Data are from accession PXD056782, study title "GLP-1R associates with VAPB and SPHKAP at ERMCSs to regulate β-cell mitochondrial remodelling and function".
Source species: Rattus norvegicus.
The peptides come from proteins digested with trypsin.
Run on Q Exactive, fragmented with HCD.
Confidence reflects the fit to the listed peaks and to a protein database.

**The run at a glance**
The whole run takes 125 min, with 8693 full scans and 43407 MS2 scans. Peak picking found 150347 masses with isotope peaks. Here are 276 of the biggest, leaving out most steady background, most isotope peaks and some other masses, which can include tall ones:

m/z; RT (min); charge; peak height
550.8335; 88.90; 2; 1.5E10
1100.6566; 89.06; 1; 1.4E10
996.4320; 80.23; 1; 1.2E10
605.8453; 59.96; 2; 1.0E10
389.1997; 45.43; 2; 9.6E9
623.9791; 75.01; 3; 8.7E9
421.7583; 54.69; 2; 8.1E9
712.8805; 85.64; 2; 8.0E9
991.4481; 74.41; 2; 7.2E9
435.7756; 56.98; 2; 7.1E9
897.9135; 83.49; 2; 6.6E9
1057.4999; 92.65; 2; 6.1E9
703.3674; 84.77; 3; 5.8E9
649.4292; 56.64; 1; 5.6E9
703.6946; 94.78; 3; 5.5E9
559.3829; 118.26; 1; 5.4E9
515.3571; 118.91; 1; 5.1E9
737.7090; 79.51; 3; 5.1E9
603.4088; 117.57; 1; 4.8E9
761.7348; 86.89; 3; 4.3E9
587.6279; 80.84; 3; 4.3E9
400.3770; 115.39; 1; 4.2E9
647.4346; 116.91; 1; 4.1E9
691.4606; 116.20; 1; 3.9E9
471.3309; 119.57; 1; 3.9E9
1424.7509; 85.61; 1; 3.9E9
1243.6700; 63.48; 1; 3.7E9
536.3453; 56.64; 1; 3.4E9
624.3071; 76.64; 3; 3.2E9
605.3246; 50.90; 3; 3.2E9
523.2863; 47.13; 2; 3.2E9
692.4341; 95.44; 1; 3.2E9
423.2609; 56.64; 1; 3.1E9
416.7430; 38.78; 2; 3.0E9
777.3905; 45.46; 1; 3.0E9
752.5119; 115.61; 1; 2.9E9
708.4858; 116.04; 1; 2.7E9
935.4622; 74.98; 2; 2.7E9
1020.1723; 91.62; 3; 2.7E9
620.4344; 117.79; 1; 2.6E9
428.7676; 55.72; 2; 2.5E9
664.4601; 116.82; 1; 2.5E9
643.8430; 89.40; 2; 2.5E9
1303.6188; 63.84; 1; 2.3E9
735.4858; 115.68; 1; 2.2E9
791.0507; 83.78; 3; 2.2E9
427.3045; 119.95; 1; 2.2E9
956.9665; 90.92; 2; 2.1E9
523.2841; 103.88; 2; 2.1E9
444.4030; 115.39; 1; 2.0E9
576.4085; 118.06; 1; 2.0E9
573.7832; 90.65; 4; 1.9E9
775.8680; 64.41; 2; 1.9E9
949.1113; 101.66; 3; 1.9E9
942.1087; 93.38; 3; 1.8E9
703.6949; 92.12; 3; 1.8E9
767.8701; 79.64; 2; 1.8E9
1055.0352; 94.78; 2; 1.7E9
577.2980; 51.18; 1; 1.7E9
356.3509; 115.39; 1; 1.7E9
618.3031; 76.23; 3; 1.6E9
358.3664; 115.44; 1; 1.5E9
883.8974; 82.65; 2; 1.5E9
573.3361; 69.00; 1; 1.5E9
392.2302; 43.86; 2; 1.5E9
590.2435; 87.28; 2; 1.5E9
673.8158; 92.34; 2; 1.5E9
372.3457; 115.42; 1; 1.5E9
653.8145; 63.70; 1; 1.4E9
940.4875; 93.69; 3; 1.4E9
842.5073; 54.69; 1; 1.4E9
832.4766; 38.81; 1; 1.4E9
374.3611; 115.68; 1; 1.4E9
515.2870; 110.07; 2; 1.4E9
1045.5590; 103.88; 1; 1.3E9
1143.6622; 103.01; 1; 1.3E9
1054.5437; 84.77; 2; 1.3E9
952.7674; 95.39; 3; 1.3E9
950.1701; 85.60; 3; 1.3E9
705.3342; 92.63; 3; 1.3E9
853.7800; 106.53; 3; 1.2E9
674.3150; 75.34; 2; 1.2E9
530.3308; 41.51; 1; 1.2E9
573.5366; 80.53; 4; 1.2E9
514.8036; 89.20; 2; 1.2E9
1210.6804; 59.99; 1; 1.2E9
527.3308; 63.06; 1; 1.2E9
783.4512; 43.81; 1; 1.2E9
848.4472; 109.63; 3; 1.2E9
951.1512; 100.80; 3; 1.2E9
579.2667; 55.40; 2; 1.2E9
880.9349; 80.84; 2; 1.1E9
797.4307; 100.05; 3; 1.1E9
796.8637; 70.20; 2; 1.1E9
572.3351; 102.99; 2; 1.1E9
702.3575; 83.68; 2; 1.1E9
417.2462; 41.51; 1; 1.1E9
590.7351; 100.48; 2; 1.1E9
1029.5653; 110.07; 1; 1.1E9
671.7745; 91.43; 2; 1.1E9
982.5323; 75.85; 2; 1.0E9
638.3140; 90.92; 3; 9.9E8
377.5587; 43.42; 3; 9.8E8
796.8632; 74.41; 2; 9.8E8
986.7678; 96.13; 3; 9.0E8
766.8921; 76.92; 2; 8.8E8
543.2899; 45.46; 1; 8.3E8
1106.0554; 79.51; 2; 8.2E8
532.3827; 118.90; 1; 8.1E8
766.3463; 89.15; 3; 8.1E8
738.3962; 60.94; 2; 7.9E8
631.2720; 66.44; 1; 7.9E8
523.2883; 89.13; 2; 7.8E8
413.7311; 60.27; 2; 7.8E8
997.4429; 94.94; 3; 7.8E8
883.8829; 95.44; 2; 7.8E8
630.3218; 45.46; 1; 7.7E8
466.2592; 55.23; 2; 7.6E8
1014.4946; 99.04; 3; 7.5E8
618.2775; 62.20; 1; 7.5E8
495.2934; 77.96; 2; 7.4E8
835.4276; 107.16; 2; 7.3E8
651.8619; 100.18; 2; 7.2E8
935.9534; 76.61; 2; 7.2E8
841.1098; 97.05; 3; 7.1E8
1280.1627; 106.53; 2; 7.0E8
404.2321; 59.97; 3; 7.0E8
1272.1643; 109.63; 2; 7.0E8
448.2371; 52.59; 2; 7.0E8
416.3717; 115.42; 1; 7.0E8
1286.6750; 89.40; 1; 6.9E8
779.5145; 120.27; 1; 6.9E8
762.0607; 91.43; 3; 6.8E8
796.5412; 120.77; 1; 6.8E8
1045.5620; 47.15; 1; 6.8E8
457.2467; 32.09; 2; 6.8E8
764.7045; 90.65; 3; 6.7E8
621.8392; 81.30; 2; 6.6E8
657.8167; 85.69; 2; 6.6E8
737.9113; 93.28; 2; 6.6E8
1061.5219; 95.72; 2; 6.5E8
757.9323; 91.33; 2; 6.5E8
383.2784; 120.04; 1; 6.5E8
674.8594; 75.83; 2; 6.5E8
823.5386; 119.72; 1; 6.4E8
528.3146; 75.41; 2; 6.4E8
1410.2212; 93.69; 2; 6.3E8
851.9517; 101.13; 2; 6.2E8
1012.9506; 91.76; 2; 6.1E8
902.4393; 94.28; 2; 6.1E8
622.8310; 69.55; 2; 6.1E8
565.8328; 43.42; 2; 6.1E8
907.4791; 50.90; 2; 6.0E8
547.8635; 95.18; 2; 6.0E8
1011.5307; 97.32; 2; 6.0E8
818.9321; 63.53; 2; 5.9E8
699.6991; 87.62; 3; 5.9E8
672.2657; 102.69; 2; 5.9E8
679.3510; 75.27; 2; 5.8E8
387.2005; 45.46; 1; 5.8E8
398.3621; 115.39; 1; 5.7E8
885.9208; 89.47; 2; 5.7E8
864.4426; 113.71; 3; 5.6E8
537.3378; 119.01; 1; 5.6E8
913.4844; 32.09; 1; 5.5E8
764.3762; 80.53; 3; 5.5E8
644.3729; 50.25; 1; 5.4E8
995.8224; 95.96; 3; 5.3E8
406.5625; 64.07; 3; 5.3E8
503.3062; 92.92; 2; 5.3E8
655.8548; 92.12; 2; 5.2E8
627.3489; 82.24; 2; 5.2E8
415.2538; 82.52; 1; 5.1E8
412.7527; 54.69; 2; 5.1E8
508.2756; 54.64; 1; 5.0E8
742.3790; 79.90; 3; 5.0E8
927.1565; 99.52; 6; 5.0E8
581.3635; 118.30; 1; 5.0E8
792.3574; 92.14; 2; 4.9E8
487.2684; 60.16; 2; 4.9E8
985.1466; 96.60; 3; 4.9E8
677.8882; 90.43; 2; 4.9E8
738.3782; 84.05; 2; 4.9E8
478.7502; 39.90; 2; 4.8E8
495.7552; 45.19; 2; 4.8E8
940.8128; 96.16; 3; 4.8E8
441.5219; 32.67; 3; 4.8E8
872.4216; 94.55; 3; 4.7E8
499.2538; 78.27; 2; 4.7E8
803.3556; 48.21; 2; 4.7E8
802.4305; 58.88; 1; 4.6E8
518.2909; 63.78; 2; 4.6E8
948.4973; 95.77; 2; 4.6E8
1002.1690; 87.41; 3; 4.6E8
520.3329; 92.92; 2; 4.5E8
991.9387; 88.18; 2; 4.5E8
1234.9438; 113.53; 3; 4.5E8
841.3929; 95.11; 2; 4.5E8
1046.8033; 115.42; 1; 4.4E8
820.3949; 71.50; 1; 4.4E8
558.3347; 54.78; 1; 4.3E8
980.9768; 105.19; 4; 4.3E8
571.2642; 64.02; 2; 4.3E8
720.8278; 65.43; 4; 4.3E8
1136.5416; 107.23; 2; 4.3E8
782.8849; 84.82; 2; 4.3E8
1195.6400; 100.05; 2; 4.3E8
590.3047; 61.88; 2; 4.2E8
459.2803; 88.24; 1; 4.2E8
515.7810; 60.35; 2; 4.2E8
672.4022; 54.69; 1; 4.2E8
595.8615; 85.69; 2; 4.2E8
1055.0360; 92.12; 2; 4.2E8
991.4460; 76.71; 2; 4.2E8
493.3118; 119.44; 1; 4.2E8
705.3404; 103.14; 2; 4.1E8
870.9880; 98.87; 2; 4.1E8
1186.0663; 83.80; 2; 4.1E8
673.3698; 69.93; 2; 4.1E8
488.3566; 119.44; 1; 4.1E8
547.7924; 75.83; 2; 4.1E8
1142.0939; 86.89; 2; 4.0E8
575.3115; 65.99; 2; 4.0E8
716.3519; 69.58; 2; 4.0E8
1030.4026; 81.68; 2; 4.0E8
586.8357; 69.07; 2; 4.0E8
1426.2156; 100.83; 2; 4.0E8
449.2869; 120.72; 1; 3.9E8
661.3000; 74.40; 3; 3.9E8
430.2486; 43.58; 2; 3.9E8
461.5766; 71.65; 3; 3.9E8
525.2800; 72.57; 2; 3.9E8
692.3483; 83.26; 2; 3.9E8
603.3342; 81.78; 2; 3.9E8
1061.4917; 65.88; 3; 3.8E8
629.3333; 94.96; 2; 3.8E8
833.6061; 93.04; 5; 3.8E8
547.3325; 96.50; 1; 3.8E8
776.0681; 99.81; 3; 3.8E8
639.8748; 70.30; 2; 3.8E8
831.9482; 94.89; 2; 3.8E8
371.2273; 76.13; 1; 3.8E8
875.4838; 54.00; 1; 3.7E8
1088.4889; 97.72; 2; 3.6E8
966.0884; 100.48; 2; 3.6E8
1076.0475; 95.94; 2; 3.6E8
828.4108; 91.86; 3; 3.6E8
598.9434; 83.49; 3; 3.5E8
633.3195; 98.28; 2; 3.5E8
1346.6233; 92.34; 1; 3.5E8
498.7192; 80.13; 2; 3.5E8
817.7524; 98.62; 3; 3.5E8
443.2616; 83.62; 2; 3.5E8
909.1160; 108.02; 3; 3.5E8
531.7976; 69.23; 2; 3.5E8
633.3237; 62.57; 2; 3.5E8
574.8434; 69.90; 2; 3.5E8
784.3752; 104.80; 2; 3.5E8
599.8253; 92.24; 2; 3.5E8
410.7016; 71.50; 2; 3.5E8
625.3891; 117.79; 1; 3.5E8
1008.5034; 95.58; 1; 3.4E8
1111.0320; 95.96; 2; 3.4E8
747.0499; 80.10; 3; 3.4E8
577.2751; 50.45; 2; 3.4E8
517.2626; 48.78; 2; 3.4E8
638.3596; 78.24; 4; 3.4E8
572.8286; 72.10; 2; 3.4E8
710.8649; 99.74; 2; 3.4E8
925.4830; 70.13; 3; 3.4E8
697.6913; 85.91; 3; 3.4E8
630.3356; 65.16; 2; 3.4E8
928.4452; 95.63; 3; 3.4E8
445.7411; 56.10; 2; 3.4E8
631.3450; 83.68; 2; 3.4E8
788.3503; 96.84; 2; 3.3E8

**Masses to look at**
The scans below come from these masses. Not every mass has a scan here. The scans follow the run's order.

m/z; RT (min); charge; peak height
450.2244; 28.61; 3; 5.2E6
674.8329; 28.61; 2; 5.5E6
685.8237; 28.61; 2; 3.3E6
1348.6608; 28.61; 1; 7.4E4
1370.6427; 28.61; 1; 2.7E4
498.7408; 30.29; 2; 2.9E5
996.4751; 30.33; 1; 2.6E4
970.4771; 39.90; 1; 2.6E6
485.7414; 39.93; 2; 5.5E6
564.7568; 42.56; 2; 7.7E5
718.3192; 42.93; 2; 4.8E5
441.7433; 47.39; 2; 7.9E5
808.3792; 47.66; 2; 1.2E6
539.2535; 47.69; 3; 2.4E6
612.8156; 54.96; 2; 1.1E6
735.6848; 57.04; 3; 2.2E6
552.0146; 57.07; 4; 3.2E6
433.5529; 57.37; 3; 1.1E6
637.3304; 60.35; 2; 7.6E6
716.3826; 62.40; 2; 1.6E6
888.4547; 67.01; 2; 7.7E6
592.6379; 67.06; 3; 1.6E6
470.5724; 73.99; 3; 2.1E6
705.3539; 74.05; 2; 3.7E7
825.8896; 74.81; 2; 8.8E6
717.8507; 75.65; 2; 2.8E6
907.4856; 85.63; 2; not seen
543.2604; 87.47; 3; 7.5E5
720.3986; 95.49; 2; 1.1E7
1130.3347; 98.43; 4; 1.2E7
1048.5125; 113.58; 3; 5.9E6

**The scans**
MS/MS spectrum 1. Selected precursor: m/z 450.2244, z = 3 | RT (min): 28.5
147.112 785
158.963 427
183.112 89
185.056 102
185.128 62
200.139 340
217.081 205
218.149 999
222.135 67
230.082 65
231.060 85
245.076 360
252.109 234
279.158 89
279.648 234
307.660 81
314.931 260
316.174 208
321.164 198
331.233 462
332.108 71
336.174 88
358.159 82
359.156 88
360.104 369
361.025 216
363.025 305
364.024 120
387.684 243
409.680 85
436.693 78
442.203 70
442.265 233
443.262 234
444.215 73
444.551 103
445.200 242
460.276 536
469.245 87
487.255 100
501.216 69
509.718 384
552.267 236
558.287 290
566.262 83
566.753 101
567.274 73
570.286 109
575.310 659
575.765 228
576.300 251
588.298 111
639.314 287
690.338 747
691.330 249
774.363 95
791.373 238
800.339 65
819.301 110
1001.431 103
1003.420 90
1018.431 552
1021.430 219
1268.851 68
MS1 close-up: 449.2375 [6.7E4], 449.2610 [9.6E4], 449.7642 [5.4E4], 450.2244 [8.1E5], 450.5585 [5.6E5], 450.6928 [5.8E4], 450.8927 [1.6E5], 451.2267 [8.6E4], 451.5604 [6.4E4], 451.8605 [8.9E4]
Sequence: AKKDDTDDEIAK
Estimated confidence: 99%
Peak labels: y(2) = 218.149, y(1) = 147.112, y(6) = 690.338, y(5) = 575.310, b(9) = 1018.431, y(4) = 460.276, y(3) = 331.233, b(9)^2 = 509.718, internal-DDE = 360.104, internal-DE = 245.076, b(2) = 200.139, b(5) = 558.287, y(11)^2 = 639.314, b(7)^2 = 387.684, b(8)^2 = 445.200, y(7) = 791.373, b(4) = 443.262, b(5)^2 = 279.648, y(4)-H2O = 442.265, y(9) = 1021.430, internal-DT = 217.081, b(6)-H2O^2 = 321.164, precursor-NH3^3 = 444.551, y(10)-NH3^2 = 566.753, b(7) = 774.363, y(9)-H2O = 1003.420, b(2)-NH3 = 183.112, internal-KDD = 359.156, internal-DD = 231.060, b(10)^2 = 566.262, internal-DEI = 358.159, b(8)-NH3^2 = 436.693, precursor-H2O^3 = 444.215, internal-DDT = 332.108, b(4)^2 = 222.135, internal-IA = 185.128

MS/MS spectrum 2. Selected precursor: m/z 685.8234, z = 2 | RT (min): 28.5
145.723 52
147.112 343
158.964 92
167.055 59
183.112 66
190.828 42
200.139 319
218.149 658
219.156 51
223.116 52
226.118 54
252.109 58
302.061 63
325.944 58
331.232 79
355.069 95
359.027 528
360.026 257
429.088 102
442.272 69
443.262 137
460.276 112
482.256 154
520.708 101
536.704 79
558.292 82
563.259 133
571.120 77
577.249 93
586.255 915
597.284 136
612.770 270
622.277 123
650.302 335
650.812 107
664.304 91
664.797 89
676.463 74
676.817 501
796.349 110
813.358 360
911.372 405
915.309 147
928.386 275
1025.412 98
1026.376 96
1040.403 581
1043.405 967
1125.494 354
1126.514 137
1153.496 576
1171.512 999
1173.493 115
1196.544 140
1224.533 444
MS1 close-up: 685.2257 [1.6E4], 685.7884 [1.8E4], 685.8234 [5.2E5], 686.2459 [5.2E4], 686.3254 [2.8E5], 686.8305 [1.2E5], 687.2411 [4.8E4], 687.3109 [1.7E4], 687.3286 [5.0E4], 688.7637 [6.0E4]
Compared with scan 1, the neutral mass is about 21.98 Da heavier. The peaks in common include that scan's b(2), b(4), b(5), y(1), y(2), y(3) and y(4). Shifted by that mass, divided by the ion's charge: scan 1's b(9) to 1040.403, b(9)^2 to 520.708, b(10)^2 to 577.249, y(5) to 597.284, y(7) to 813.358.
Sequence: AKKDDTDDEIAK plus a sodium ion in place of a proton (+21.982 Da), site not determined
Estimated confidence: 90%
Peak labels: y(10) = 1171.512, y(9) = 1043.405, y(10)^2 = 586.255, y(2) = 218.149, b(9) = 1040.403, b(10) = 1153.496, precursor-H2O^2 = 676.817, b(11) = 1224.533, b(8) = 911.372, y(7) = 813.358, a(10) = 1125.494, y(1) = 147.112, y(11)^2 = 650.302, b(2) = 200.139, y(8) = 928.386, b(11)^2 = 612.770, a(11) = 1196.544, b(4) = 443.262, y(5) = 597.284, y(4) = 460.276, b(9)^2 = 520.708, y(9)-H2O = 1025.412, y(9)-NH3 = 1026.376, b(10)^2 = 577.249, b(5) = 558.292, y(3) = 331.232, b(2)-NH3 = 183.112

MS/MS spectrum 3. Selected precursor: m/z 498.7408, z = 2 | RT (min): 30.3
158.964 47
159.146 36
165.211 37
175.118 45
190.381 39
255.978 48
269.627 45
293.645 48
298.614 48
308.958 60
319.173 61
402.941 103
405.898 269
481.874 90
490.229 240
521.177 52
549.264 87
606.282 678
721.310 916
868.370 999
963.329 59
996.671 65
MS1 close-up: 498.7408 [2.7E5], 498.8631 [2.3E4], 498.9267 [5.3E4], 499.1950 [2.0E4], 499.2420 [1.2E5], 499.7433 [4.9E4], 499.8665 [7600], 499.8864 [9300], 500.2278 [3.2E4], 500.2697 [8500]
Sequence: KFDGTEGSR
Estimated confidence: 99%
Peak labels: y(8) = 868.370, y(7) = 721.310, y(6) = 606.282, precursor-NH3^2 = 490.229, b(5) = 549.264, y(3) = 319.173, y(1) = 175.118

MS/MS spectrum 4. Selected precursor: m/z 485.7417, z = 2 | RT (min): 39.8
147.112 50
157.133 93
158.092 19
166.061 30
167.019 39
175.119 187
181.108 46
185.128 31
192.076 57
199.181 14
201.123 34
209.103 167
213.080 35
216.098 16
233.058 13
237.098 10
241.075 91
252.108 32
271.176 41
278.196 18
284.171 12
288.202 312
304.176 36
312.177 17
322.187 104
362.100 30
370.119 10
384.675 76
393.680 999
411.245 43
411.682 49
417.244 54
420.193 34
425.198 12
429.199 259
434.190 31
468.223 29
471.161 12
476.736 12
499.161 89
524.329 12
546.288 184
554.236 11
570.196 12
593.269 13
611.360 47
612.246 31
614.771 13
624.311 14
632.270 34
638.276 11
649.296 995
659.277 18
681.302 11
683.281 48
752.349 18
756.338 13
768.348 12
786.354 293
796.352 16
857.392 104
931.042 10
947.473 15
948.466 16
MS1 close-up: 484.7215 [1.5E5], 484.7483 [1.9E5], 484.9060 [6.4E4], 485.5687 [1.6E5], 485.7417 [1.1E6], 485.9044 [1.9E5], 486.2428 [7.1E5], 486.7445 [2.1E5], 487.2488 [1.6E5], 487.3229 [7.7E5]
Sequence: LAHCEELR
Estimated confidence: 99%
Peak labels: y(6)^2 = 393.680, y(5) = 649.296, y(2) = 288.202, y(6) = 786.354, y(7)^2 = 429.199, y(1) = 175.119, y(4) = 546.288, internal-AH = 209.103, y(7) = 857.392, b(3) = 322.187, a(2) = 157.133, internal-HC = 241.075, internal-HCEE = 499.161, y(6)-H2O^2 = 384.675, y(3) = 417.244, b(6) = 683.281, internal-AH-CO = 181.108, y(2)-NH3 = 271.176, b(3)-H2O = 304.176, internal-HC-CO = 213.080, y(5)-NH3 = 632.270, y(7)-H2O^2 = 420.193, b(2) = 185.128, internal-CEE = 362.100, y(1)-NH3 = 158.092, internal-CE = 233.058, precursor-H2O^2 = 476.736, y(6)-H2O = 768.348, b(4) = 425.198, b(5) = 554.236, internal-HCE = 370.119

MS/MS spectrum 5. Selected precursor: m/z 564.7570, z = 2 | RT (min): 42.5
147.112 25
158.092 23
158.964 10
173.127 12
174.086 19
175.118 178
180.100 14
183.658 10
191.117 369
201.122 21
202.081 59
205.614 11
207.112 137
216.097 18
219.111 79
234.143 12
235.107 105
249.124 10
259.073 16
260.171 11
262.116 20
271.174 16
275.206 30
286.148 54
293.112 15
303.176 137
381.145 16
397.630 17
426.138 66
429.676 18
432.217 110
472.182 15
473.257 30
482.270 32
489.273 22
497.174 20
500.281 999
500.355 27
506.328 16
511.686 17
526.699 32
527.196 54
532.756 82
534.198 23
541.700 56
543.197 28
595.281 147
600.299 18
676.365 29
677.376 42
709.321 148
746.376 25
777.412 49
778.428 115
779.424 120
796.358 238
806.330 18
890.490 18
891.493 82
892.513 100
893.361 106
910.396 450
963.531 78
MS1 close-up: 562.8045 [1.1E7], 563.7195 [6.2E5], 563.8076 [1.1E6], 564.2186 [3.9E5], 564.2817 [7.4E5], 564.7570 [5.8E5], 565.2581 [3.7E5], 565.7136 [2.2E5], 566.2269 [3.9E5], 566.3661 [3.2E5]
Sequence: AFNSNYEQR
Estimated confidence: 99%
Peak labels: y(7) = 910.396, a(2) = 191.117, y(6) = 796.358, y(1) = 175.118, y(5) = 709.321, y(4) = 595.281, y(2) = 303.176, y(3) = 432.217, b(2) = 219.111, internal-NS = 202.081, y(2)-NH3 = 286.148, y(1)-NH3 = 158.092, internal-FN = 262.116, internal-NS-CO = 174.086, internal-YE = 293.112

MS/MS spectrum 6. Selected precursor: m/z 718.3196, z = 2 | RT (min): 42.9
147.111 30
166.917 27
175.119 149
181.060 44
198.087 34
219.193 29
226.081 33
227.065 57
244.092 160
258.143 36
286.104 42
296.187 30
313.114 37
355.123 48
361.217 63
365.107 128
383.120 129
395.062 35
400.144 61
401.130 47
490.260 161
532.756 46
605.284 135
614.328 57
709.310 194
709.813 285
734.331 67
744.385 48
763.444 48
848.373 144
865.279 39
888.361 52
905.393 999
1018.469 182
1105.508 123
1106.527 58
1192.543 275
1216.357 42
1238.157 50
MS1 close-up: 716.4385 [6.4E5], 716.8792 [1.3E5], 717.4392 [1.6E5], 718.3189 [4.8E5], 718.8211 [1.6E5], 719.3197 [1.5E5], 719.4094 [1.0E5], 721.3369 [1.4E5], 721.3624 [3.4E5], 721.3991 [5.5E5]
Sequence: QDSSIGNEDESVR
Estimated confidence: 99%
Peak labels: y(8) = 905.393, precursor-H2O^2 M+1 = 709.813, y(11) = 1192.543, precursor-H2O^2 = 709.310, y(9) = 1018.469, y(4) = 490.260, b(2) = 244.092, y(1) = 175.119, y(7) = 848.373, y(5) = 605.284, y(10) = 1105.508, y(6) = 734.331, y(3) = 361.217, b(4)-H2O = 400.144, b(2)-NH3 = 227.065, y(8)-NH3 = 888.361, b(4)-NH3 = 401.130, b(3)-H2O = 313.114, internal-SIG = 258.143, b(2)-H2O = 226.081

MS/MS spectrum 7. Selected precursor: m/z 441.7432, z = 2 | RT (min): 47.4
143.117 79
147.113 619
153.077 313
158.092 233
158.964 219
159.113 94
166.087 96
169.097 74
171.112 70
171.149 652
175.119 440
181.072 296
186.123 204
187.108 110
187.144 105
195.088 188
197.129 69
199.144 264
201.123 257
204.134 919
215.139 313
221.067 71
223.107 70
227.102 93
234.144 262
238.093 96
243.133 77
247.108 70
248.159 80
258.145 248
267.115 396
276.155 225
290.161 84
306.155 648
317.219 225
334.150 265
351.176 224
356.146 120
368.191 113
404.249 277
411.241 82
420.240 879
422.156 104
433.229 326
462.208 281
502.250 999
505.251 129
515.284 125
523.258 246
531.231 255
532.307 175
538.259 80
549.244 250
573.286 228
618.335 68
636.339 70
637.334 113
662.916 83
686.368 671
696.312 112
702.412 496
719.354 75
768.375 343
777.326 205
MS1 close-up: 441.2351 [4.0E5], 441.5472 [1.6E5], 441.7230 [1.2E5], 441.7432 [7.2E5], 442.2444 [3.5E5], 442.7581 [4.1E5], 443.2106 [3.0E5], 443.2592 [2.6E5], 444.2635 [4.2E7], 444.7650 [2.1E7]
Sequence: [Carbamyl]-HGLQSLGK
Estimated confidence: 90%
Peak labels: y(2) = 204.134, y(1) = 147.113, y(7) = 702.412, precursor-NH3^2 = 433.229, a(1) = 153.077, b(1) = 181.072, b(4)-NH3 = 462.208, y(4) = 404.249, b(5)-NH3 = 549.244, y(5)-NH3^2 = 258.145, y(3) = 317.219, b(3) = 351.176, y(2)-H2O = 186.123, y(5) = 532.307, y(5)-NH3 = 515.284, y(2)-NH3 = 187.108, b(2) = 238.093

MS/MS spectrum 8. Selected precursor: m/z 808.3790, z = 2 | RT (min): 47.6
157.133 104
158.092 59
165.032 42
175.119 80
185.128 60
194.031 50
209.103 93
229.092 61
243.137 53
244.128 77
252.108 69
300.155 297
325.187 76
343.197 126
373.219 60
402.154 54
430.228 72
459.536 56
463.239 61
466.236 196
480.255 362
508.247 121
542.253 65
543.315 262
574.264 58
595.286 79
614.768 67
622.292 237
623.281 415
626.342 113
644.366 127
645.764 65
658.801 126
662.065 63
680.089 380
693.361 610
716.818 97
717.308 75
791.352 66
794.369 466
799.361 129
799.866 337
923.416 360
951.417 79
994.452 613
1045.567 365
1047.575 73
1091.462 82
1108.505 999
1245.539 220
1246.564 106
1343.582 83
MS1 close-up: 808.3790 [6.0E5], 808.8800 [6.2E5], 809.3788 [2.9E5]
Sequence: AIDAHNAEAQESFGR
Estimated confidence: 99%
Peak labels: y(10) = 1108.505, y(9) = 994.452, y(7) = 794.369, y(11)^2 = 623.281, a(5) = 480.255, y(8) = 923.416, precursor-NH3^2 = 799.866, b(3) = 300.155, b(6) = 622.292, y(11) = 1245.539, y(4) = 466.236, precursor-H2O^2 = 799.361, y(12)^2 = 658.801, b(5) = 508.247, a(2) = 157.133, internal-AH = 209.103, y(10)-NH3 = 1091.462, y(1) = 175.119, y(5) = 595.286, internal-HN = 252.108, y(11)-NH3^2 = 614.768, b(2) = 185.128, y(1)-NH3 = 158.092

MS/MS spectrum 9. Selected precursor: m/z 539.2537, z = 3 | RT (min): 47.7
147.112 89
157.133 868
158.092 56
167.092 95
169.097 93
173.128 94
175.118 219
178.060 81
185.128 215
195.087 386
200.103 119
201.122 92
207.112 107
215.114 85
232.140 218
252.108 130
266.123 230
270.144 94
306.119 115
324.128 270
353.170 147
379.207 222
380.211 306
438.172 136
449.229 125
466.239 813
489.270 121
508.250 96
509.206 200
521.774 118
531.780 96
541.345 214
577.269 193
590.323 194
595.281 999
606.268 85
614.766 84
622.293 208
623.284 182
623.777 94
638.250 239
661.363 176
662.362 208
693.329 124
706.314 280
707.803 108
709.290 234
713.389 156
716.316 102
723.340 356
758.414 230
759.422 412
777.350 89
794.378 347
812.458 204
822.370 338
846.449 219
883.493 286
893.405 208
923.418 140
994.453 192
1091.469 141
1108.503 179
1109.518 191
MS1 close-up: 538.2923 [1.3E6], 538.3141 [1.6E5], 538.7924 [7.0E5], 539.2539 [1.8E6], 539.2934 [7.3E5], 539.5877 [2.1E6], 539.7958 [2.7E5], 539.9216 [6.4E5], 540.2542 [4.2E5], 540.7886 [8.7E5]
The same neutral mass as scan 8, at another charge and at about the same time. Shared peaks include scan 8's y(1), y(4), y(5), y(7), y(8), y(9), y(10) and y(11)^2.
Sequence: AIDAHNAEAQESFGR
Estimated confidence: 99%
Peak labels: y(5) = 595.281, a(2) = 157.133, y(4) = 466.239, y(6) = 723.340, y(7) = 794.378, b(8) = 822.370, y(6)-NH3 = 706.314, internal-DAH = 324.128, y(3) = 379.207, y(1) = 175.118, y(2) = 232.140, b(2) = 185.128, b(9) = 893.405, b(6) = 622.293, y(5)-H2O = 577.269, y(9) = 994.453, y(11)^2 = 623.284, y(10) = 1108.503, y(6)-H2O^2 = 353.170, y(10)-NH3 = 1091.469, y(8) = 923.418, internal-DAHN = 438.172, internal-HN = 252.108, b(7) = 693.329, internal-AQ = 200.103, y(13)-NH3^2 = 707.803, y(13)^2 = 716.316, b(5) = 508.250, y(7)-NH3 = 777.350, y(2)-NH3 = 215.114, y(11)-NH3^2 = 614.766, y(1)-NH3 = 158.092

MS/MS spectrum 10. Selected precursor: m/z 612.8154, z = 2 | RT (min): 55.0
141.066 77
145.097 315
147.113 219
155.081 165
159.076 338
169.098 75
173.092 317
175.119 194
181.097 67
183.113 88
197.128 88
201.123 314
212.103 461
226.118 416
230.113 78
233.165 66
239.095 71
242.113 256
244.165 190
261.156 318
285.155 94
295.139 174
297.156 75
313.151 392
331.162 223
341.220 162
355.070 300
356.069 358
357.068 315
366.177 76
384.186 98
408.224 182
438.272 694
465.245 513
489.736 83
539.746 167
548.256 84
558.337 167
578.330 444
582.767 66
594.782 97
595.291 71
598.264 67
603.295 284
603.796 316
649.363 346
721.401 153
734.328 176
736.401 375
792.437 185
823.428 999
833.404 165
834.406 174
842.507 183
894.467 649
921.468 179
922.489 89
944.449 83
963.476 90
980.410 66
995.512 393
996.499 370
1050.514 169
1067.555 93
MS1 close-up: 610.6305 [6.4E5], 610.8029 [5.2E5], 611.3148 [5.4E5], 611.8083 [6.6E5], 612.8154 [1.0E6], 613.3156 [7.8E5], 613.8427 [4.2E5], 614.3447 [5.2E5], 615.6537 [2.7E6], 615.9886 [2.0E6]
Sequence: ASATASSALGFNK
Estimated confidence: 99%
Peak labels: y(8) = 823.428, y(9) = 894.467, y(4) = 465.245, b(3)-H2O = 212.103, y(5) = 578.330, y(10) = 995.512, b(4)-H2O = 313.151, y(7) = 736.401, y(6) = 649.363, b(2) = 159.076, y(2) = 261.156, internal-AT = 173.092, internal-AT-CO = 145.097, b(4) = 331.162, y(1) = 147.113, y(3) = 408.224, internal-AT-H2O = 155.081, b(5)-H2O = 384.186, b(3) = 230.113, b(2)-H2O = 141.066

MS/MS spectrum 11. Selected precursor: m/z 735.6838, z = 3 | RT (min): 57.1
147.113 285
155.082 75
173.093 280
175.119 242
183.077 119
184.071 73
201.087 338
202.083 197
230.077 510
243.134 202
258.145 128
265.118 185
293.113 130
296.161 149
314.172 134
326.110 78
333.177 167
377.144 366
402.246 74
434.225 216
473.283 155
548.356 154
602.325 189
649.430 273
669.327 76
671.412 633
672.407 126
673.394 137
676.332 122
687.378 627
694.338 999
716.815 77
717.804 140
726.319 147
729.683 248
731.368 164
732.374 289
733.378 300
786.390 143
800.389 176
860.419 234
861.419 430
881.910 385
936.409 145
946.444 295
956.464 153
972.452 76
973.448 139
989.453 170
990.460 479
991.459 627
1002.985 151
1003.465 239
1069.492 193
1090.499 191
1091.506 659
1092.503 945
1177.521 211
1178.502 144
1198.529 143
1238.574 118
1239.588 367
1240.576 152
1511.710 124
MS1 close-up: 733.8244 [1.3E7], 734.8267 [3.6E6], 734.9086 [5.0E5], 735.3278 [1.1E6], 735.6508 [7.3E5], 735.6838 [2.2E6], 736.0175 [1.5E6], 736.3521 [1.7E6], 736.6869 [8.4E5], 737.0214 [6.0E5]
Sequence: EALEYKDREDYVPYTGEK
Estimated confidence: 99%
Peak labels: y(6) = 694.338, y(14)^2 = 881.910, b(2) = 201.087, y(15)^2 = 946.444, y(1) = 147.113, a(2) = 173.093, precursor-H2O^3 = 729.683, y(4) = 434.225, y(13)^2 = 800.389, y(3) = 333.177, y(8) = 956.464, y(16)^2 = 1002.985, b(3)-H2O = 296.161, b(3) = 314.172, y(2)-H2O = 258.145, b(12) = 1511.710, y(6)-H2O = 676.332, b(2)-H2O = 183.077

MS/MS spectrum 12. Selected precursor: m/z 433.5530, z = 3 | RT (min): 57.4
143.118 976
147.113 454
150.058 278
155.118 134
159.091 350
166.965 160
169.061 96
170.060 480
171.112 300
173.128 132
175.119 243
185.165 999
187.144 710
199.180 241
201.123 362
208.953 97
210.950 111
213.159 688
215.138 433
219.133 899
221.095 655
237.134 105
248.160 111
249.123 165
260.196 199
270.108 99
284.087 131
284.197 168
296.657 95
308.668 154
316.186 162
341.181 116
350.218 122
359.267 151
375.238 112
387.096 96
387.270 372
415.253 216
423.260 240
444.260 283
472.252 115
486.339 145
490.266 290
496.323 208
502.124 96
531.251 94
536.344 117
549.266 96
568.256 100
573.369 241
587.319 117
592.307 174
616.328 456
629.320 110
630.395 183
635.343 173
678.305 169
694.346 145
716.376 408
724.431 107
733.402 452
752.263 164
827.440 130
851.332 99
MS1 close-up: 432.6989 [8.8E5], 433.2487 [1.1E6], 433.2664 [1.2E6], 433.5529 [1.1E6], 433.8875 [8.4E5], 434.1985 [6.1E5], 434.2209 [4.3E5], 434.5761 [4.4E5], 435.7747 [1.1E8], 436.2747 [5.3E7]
Sequence: AVEGDCDIHVLK
Estimated confidence: 90%
Peak labels: a(2) = 143.118, y(1) = 147.113, b(2) = 171.112, y(4) = 496.323, y(2) = 260.196, y(3) = 359.267, y(7) = 827.440, y(6) = 724.431

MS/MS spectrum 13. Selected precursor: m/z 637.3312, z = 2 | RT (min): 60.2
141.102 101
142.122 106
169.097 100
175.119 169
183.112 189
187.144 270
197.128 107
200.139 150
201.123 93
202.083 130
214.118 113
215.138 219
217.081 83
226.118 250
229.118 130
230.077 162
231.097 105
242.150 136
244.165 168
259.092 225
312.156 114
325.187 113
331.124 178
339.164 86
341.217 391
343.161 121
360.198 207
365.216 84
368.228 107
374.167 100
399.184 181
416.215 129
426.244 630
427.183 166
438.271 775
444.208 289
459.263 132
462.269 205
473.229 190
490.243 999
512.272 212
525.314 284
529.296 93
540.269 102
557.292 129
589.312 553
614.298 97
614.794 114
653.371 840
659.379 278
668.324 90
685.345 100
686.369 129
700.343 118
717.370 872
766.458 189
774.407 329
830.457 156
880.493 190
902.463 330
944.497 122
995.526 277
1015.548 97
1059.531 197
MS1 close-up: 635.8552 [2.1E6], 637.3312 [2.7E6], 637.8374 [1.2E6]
Sequence: LTDNIQVPM[Oxidation]AR
Estimated confidence: 99%
Peak labels: y(4) = 490.243, y(6) = 717.370, y(6)-CH4SO = 653.371, internal-IQVP = 438.271, y(4)-CH4SO = 426.244, y(5) = 589.312, internal-IQV = 341.217, b(4) = 444.208, y(5)-CH4SO = 525.314, y(9)-CH4SO = 995.526, a(2) = 187.144, b(2) = 215.138, y(9) = 1059.531, y(8)-CH4SO = 880.493, y(7)-CH4SO = 766.458, internal-TDN = 331.124, y(1) = 175.119, b(4)-NH3 = 427.183, y(7) = 830.457, b(5) = 557.292, a(4) = 416.215, y(8) = 944.497, internal-DNI = 343.161, y(6)-NH3 = 700.343, b(3)-H2O = 312.156, internal-QVP = 325.187, b(2)-H2O = 197.128, b(5)-NH3 = 540.269, b(6) = 685.345, a(5) = 529.296, b(6)-NH3 = 668.324

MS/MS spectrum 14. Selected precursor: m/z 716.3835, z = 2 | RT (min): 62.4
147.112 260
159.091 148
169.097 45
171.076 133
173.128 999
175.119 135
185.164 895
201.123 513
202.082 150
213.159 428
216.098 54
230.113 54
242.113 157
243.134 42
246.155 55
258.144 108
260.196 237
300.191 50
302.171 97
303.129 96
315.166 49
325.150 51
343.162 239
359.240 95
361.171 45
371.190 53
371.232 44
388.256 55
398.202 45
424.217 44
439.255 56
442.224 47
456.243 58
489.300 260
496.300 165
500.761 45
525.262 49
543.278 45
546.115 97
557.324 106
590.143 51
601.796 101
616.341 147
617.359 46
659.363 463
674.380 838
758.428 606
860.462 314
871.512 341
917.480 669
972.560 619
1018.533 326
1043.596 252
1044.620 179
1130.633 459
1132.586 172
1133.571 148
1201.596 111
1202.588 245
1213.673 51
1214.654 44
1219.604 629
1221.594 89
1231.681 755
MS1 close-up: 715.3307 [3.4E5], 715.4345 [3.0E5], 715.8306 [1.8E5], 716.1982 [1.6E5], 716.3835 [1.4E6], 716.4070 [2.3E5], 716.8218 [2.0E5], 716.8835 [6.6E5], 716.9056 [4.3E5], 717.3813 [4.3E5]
Sequence: VLSNTGWGQTQIK
Estimated confidence: 99%
Peak labels: a(2) = 185.164, y(6) = 674.380, y(8) = 917.480, y(11) = 1219.604, b(2) = 213.159, y(9) = 1018.533, y(7) = 860.462, y(1) = 147.112, y(4) = 489.300, y(11)-NH3 = 1202.588, y(2) = 260.196, internal-SN = 202.082, imm. W = 159.091, y(11)-H2O = 1201.596, y(11)-NH3^2 = 601.796, internal-SNT = 303.129, y(3) = 388.256, internal-QT = 230.113, internal-NT = 216.098, b(3) = 300.191, internal-LSN = 315.166, y(5) = 617.359, y(9)-H2O^2 = 500.761, y(3)-NH3 = 371.232
Probably co-isolated: TVTSATIVYHLAR, 2+, precursor 716.41. Ions: y(1) = 175.119, b(2) = 201.123, y(2) = 246.155, b(3) = 302.171, y(3) = 359.240, y(4) = 496.300, y(5) = 659.363, y(6) = 758.428, y(7) = 871.512, y(8) = 972.560, y(9) = 1043.596, y(10) = 1130.633, y(11) = 1231.681

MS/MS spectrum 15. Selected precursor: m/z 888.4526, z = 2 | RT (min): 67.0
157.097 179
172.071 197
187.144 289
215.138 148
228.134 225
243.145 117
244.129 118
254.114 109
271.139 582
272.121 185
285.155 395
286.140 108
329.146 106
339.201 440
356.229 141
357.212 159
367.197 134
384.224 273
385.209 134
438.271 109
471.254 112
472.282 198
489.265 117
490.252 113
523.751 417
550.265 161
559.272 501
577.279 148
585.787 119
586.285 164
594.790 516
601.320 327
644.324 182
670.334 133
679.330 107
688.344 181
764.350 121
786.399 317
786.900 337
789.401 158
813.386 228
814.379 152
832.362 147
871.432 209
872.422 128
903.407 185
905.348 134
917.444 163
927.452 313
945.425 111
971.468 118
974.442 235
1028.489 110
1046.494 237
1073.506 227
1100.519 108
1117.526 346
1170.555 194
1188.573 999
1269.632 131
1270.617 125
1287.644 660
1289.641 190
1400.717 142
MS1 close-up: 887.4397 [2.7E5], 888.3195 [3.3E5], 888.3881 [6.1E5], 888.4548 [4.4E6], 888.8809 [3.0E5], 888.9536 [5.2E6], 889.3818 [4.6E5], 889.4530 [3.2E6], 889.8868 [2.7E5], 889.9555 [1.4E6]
Sequence: TLKEESTQEAAVLNGVS
Estimated confidence: 99%
Peak labels: b(11) = 1188.573, b(12) = 1287.644, internal-NGV = 271.139, b(11)^2 = 594.790, b(10)^2 = 559.272, b(9)^2 = 523.751, internal-LNG = 285.155, b(10) = 1117.526, b(15)^2 M+1 = 786.900, b(5) = 601.320, b(15)^2 = 786.399, a(2) = 187.144, internal-VLNG = 384.224, b(9) = 1046.494, internal-LN = 228.134, b(4) = 472.282, internal-NG = 172.071, b(11)-H2O = 1170.555, internal-EAA = 272.121, b(12)^2 = 644.324, b(6) = 688.344, internal-GV = 157.097, b(11)-NH3^2 = 586.285, b(8) = 917.444, b(10)-H2O^2 = 550.265, b(7) = 789.401, b(2) = 215.138, b(13) = 1400.717, b(6)-H2O = 670.334, b(12)-H2O = 1269.632, b(12)-NH3 = 1270.617, b(11)-H2O^2 = 585.787, y(3)-H2O = 244.129, y(5) = 489.265, y(5)-H2O = 471.254, b(9)-H2O = 1028.489, internal-EAA-H2O = 254.114, b(10)-NH3 = 1100.519, internal-QEA = 329.146

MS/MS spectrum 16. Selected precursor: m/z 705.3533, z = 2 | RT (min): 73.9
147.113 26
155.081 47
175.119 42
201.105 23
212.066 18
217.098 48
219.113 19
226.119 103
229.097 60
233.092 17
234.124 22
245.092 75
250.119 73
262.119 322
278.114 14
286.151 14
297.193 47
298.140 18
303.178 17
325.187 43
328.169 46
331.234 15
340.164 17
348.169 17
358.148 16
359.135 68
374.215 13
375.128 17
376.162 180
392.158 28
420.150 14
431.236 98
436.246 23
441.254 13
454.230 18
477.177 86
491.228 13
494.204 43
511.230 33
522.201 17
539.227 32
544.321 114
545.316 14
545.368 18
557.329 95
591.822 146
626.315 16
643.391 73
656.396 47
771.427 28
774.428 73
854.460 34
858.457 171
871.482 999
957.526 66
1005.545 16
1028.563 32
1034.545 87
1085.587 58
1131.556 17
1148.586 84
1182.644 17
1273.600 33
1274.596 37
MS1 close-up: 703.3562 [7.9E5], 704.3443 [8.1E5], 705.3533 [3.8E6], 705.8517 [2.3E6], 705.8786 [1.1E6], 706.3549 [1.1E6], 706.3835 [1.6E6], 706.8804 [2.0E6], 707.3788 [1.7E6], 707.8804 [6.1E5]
Sequence: FNNYPMVLGAQR
Estimated confidence: 99%
Peak labels: y(8) = 871.482, b(2) = 262.119, b(3) = 376.162, y(5) = 544.321, y(4) = 431.236, y(9) = 1034.545, y(10) = 1148.586, b(2)-NH3 = 245.092, y(7) = 774.428, internal-NY-CO = 250.119, y(6) = 643.391, b(3)-NH3 = 359.135, internal-PMV = 328.169, y(1) = 175.119, y(8)-NH3 = 854.460, a(4) = 511.230, b(4) = 539.227, internal-NNY = 392.158, y(8)^2 = 436.246, a(2) = 234.124, a(3) = 348.169, y(10)-NH3 = 1131.556, b(4)-NH3 = 522.201, y(2) = 303.178, b(3)-H2O = 358.148, y(2)-NH3 = 286.151, internal-NY = 278.114, y(3) = 374.215, internal-PMVL = 441.254

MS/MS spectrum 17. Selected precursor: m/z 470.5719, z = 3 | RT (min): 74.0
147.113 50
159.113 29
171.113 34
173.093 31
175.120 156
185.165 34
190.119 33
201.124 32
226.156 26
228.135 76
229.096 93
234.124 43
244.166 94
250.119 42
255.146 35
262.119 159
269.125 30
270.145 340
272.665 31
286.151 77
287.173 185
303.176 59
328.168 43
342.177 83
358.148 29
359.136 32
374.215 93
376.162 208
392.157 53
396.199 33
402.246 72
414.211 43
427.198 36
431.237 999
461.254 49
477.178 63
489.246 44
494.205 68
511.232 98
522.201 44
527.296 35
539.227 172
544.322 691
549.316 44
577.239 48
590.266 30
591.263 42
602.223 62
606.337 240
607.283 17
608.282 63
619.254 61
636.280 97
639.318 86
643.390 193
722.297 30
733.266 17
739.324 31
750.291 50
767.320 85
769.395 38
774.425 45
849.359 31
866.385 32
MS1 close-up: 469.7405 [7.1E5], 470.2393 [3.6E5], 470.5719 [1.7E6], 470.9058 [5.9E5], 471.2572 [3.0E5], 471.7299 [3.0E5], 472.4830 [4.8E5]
Same neutral mass as scan 16, in a different charge state and at about the same time. The peaks in common include that scan's b(4), y(1), y(2), y(3), y(4), y(5), y(6) and y(7).
Sequence: FNNYPMVLGAQR
Estimated confidence: 99%
Peak labels: y(4) = 431.237, y(5) = 544.322, b(3) = 376.162, y(6) = 643.390, b(4) = 539.227, b(2) = 262.119, y(1) = 175.120, a(4) = 511.232, b(5) = 636.280, y(3) = 374.215, b(6) = 767.320, y(2)-NH3 = 286.151, a(5) = 608.282, b(5)-NH3 = 619.254, y(2) = 303.176, internal-NNY = 392.157, b(6)-NH3 = 750.291, y(7) = 774.425, b(4)-NH3 = 522.201, a(2) = 234.124, internal-PMV = 328.168, y(4)-NH3 = 414.211, y(5)-NH3 = 527.296, internal-LG = 171.113, b(3)-NH3 = 359.136, b(7) = 866.385, a(6) = 739.324, y(5)^2 = 272.665, b(7)-NH3 = 849.359, b(3)-H2O = 358.148

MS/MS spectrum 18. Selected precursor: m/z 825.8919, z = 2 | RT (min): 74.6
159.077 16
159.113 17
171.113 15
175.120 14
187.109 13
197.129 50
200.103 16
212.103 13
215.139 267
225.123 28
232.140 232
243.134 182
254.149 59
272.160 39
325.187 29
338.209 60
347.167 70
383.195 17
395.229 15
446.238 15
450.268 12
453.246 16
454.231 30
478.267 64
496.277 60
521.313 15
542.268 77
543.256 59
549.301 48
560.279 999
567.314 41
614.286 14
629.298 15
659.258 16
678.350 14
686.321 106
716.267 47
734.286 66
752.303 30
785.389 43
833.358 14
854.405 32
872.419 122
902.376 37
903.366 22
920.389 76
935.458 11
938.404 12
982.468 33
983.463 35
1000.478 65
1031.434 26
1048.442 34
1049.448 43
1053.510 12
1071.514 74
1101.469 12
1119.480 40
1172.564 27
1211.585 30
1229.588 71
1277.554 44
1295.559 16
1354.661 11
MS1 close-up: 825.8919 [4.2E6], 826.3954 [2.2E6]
Sequence: EILGTAQSVGC[Dioxidation]NVDGR
Estimated confidence: 85%
Peak labels: y(5) = 560.279, a(2) = 215.139, y(2) = 232.140, b(2) = 243.134, y(5)-H2O = 542.268, y(9)-H2O = 920.389, y(3) = 347.167, y(7)-H2O = 734.286, b(5)-H2O = 496.277, b(3)-H2O = 338.209, internal-LGT-H2O = 254.149, y(5)-NH3 = 543.256, y(13)-H2O = 1277.554, y(10)-NH3 = 1049.448, b(6)-H2O = 567.314, y(11)-H2O = 1119.480, internal-LGT = 272.160, y(10)-H2O = 1048.442, y(7) = 752.303, b(2)-H2O = 225.123, internal-SV-CO = 159.113, internal-AQ = 200.103, y(13) = 1295.559, internal-GT = 159.077, y(4) = 446.238, internal-LG = 171.113, b(4)-H2O = 395.229, y(8)-H2O = 833.358, y(1) = 175.120, internal-SV = 187.109, y(9) = 938.404

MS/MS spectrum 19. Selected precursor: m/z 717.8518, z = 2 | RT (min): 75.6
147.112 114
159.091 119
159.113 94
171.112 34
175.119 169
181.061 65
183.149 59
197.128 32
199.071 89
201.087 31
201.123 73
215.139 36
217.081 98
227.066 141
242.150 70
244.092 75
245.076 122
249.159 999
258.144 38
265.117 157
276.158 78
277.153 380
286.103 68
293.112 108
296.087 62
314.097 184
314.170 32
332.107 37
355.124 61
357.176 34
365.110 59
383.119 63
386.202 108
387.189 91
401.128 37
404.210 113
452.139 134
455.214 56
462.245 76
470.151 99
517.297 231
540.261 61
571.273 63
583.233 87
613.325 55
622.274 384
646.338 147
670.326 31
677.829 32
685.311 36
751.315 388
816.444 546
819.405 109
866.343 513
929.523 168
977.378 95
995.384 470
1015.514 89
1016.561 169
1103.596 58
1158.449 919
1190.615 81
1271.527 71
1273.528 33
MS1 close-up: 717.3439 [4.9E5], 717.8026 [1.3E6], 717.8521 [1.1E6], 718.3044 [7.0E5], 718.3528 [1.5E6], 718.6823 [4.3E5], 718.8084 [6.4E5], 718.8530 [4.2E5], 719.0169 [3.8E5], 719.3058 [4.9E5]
Sequence: EDSSSLVAELQEK
Estimated confidence: 99%
Peak labels: y(7) = 816.444, y(4) = 517.297, b(3)-H2O = 314.097, y(9) = 1016.561, y(8) = 929.523, y(5) = 646.338, b(2)-H2O = 227.066, b(2) = 245.076, y(1) = 147.112, y(3) = 404.210, y(3)-H2O = 386.202, a(2) = 217.081, y(3)-NH3 = 387.189, y(11) = 1190.615, y(2) = 276.158, y(10) = 1103.596, y(2)-H2O = 258.144, b(4)-H2O = 401.128, b(3) = 332.107, internal-AEL = 314.170
Probably co-isolated: YLYEDEGCWTR, 2+, precursor 717.80. Ions: y(1) = 175.119, b(2) = 277.153, y(3) = 462.245, y(5) = 622.274, y(6) = 751.315, y(7) = 866.343, y(8) = 995.384, y(9) = 1158.449, y(10) = 1271.527

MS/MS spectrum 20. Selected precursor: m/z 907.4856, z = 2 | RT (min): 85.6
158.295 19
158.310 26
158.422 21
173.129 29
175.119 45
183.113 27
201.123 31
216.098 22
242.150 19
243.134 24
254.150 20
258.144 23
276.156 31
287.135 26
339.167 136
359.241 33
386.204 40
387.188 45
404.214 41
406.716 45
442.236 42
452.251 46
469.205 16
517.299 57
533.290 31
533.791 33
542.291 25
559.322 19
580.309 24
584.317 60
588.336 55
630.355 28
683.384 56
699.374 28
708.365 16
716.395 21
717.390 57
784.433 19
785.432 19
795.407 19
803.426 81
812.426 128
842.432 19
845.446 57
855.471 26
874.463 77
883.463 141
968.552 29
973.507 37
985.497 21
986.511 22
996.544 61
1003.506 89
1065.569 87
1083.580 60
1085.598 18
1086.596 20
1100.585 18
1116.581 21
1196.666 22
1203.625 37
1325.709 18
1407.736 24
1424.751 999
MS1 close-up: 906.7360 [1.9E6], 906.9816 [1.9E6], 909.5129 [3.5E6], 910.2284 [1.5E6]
Sequence: RLEGQVEALSLEASQAL
Estimated confidence: 98%
Peak labels: b(8) = 883.463, b(7) = 812.426, b(10)-H2O = 1065.569, b(9) = 996.544, b(10) = 1083.580, b(5) = 584.317, b(6) = 683.384, b(8)^2 = 442.236, b(10)-H2O^2 M+1 = 533.791, b(10)-H2O^2 = 533.290, a(9) = 968.552, internal-ASQ = 287.135, a(8) = 855.471, b(10)^2 = 542.291, b(11) = 1196.666, a(7) = 784.433, b(7)-NH3 = 795.407, b(12) = 1325.709

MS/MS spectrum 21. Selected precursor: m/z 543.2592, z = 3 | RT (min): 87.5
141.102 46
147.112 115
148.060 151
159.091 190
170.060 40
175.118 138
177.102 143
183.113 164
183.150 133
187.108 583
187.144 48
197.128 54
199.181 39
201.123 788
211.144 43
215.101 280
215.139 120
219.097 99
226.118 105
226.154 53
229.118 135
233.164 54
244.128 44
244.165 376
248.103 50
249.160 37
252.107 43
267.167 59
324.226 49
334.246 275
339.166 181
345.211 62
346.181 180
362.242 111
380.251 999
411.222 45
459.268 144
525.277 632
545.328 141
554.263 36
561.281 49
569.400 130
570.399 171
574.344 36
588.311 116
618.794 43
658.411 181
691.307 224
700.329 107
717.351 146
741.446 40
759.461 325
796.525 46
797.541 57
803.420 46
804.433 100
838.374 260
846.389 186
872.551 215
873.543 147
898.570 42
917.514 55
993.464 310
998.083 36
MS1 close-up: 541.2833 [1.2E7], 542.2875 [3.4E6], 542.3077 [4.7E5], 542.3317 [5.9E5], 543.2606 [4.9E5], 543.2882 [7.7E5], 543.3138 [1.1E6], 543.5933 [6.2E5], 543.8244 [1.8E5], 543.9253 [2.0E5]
Sequence: DLYDKFEEELGNR
Estimated confidence: 99%
Peak labels: a(2) = 201.123, y(8) = 993.464, y(7) = 846.389, y(3) = 346.181, y(6) = 717.351, y(4) = 459.268, y(1) = 175.118, b(2) = 229.118, y(5) = 588.311, y(11)^2 = 700.329, y(9)^2 = 561.281, y(10)^2 = 618.794, internal-YDKF = 554.263

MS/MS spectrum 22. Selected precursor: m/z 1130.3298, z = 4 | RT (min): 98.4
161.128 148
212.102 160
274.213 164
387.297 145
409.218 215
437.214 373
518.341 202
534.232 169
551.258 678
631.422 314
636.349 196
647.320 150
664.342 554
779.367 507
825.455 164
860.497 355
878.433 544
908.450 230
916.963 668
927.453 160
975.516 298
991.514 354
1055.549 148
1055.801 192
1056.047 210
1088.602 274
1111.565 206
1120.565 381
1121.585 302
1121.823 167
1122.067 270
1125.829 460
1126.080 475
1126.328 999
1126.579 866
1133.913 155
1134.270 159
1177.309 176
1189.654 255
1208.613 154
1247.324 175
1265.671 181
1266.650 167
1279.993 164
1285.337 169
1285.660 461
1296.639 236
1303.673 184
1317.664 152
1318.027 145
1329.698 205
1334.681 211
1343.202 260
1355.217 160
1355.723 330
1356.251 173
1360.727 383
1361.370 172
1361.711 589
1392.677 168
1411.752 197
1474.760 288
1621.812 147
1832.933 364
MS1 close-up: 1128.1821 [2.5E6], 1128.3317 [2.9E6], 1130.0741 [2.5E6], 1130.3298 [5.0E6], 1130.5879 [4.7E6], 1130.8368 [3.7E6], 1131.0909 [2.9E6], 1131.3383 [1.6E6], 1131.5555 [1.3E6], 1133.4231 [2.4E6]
Sequence: LGEHNIDVLEGNEQFINAAKIITHPNFNGNTLDNDIMLIK[Carbamyl]
Estimated confidence: 15%
Alternative assignments: LGEHNIDVLEGNEQFINAAK[Carbamyl]IITHPNFNGNTLDNDIMLIK, 10%
Peak labels (first sequence): precursor-NH3^4 M+1 = 1126.328, precursor-NH3^4 M+2 = 1126.579, b(5) = 551.258, y(36)^3 M+1 = 1361.711, b(6) = 664.342, b(8) = 878.433, b(7) = 779.367, precursor-NH3^4 = 1126.080, y(34)^3 = 1285.660, precursor-H2O^4 = 1125.829, b(10) = 1120.565, b(4) = 437.214, b(9) = 991.514, y(24)^2 = 1355.723, a(4) = 409.218, a(6) = 636.349, y(33)^3 = 1247.324, y(36)^3 = 1361.370, b(5)-NH3 = 534.232, b(6)-NH3 = 647.320

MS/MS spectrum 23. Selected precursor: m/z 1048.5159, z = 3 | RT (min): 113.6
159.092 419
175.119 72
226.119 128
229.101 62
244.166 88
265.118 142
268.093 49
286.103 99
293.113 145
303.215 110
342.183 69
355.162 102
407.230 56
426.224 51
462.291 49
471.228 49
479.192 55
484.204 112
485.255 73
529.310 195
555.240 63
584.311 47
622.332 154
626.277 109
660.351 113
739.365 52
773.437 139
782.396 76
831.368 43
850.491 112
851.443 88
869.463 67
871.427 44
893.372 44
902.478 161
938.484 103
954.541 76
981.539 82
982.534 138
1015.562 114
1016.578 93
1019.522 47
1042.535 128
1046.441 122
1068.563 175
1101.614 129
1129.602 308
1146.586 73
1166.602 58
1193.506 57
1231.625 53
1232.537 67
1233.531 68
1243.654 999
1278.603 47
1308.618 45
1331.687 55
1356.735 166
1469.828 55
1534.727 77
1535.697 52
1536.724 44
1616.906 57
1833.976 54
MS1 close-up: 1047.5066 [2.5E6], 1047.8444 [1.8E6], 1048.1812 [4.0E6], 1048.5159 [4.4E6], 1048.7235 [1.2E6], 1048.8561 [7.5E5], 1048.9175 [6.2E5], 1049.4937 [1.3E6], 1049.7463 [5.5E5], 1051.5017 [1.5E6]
Sequence: YEWPQEEAAGFTDFLLPMLELMPEKR via the M+3 peak
Estimated confidence: 99%
Peak labels: y(10) = 1243.654, imm. W = 159.092, y(4) = 529.310, y(11) = 1356.735, y(7) = 902.478, y(10)^2 = 622.332, b(2) = 293.113, a(2) = 265.118, y(6) = 773.437, internal-PQ = 226.119, y(8) = 1015.562, y(5) = 660.351, internal-PQEE = 484.204, y(2) = 303.215, internal-PQEEAA = 626.277, internal-PQE = 355.162, y(1) = 175.119, internal-LPM = 342.183, internal-PQEEA = 555.240, internal-PM = 229.101, y(13) = 1616.906, y(12) = 1469.828, b(3) = 479.192, internal-PMLE = 471.228, internal-PMLEL = 584.311

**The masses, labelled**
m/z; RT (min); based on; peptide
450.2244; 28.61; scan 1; AKKDDTDDEIAK
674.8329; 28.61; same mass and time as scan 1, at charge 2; AKKDDTDDEIAK
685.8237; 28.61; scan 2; AKKDDTDDEIAK plus a sodium ion in place of a proton (+21.982 Da), site not determined
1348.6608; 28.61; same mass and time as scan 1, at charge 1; AKKDDTDDEIAK
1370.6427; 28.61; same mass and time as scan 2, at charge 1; AKKDDTDDEIAK with a sodium ion in place of a proton (+21.982 Da) (unlocalised)
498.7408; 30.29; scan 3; KFDGTEGSR
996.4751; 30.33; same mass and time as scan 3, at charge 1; KFDGTEGSR
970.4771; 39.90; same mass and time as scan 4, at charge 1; LAHCEELR
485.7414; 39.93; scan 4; LAHCEELR
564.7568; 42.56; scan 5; AFNSNYEQR
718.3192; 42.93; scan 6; QDSSIGNEDESVR
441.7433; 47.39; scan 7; [Carbamyl]-HGLQSLGK
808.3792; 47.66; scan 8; AIDAHNAEAQESFGR
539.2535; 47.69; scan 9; AIDAHNAEAQESFGR
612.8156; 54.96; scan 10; ASATASSALGFNK
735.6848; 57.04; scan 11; EALEYKDREDYVPYTGEK
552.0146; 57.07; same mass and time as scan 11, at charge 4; EALEYKDREDYVPYTGEK
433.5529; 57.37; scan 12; AVEGDCDIHVLK
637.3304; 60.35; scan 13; LTDNIQVPM[Oxidation]AR
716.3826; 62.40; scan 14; VLSNTGWGQTQIK
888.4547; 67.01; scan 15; TLKEESTQEAAVLNGVS
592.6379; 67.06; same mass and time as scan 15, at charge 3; TLKEESTQEAAVLNGVS
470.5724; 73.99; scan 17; FNNYPMVLGAQR
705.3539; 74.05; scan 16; FNNYPMVLGAQR
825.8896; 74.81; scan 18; EILGTAQSVGC[Dioxidation]NVDGR
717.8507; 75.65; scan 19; EDSSSLVAELQEK
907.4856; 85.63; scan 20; RLEGQVEALSLEASQAL
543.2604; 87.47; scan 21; DLYDKFEEELGNR
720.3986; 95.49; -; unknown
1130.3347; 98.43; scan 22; LGEHNIDVLEGNEQFINAAKIITHPNFNGNTLDNDIMLIK[Carbamyl] (only a guess)
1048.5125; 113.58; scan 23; YEWPQEEAAGFTDFLLPMLELMPEKR via the M+3 peak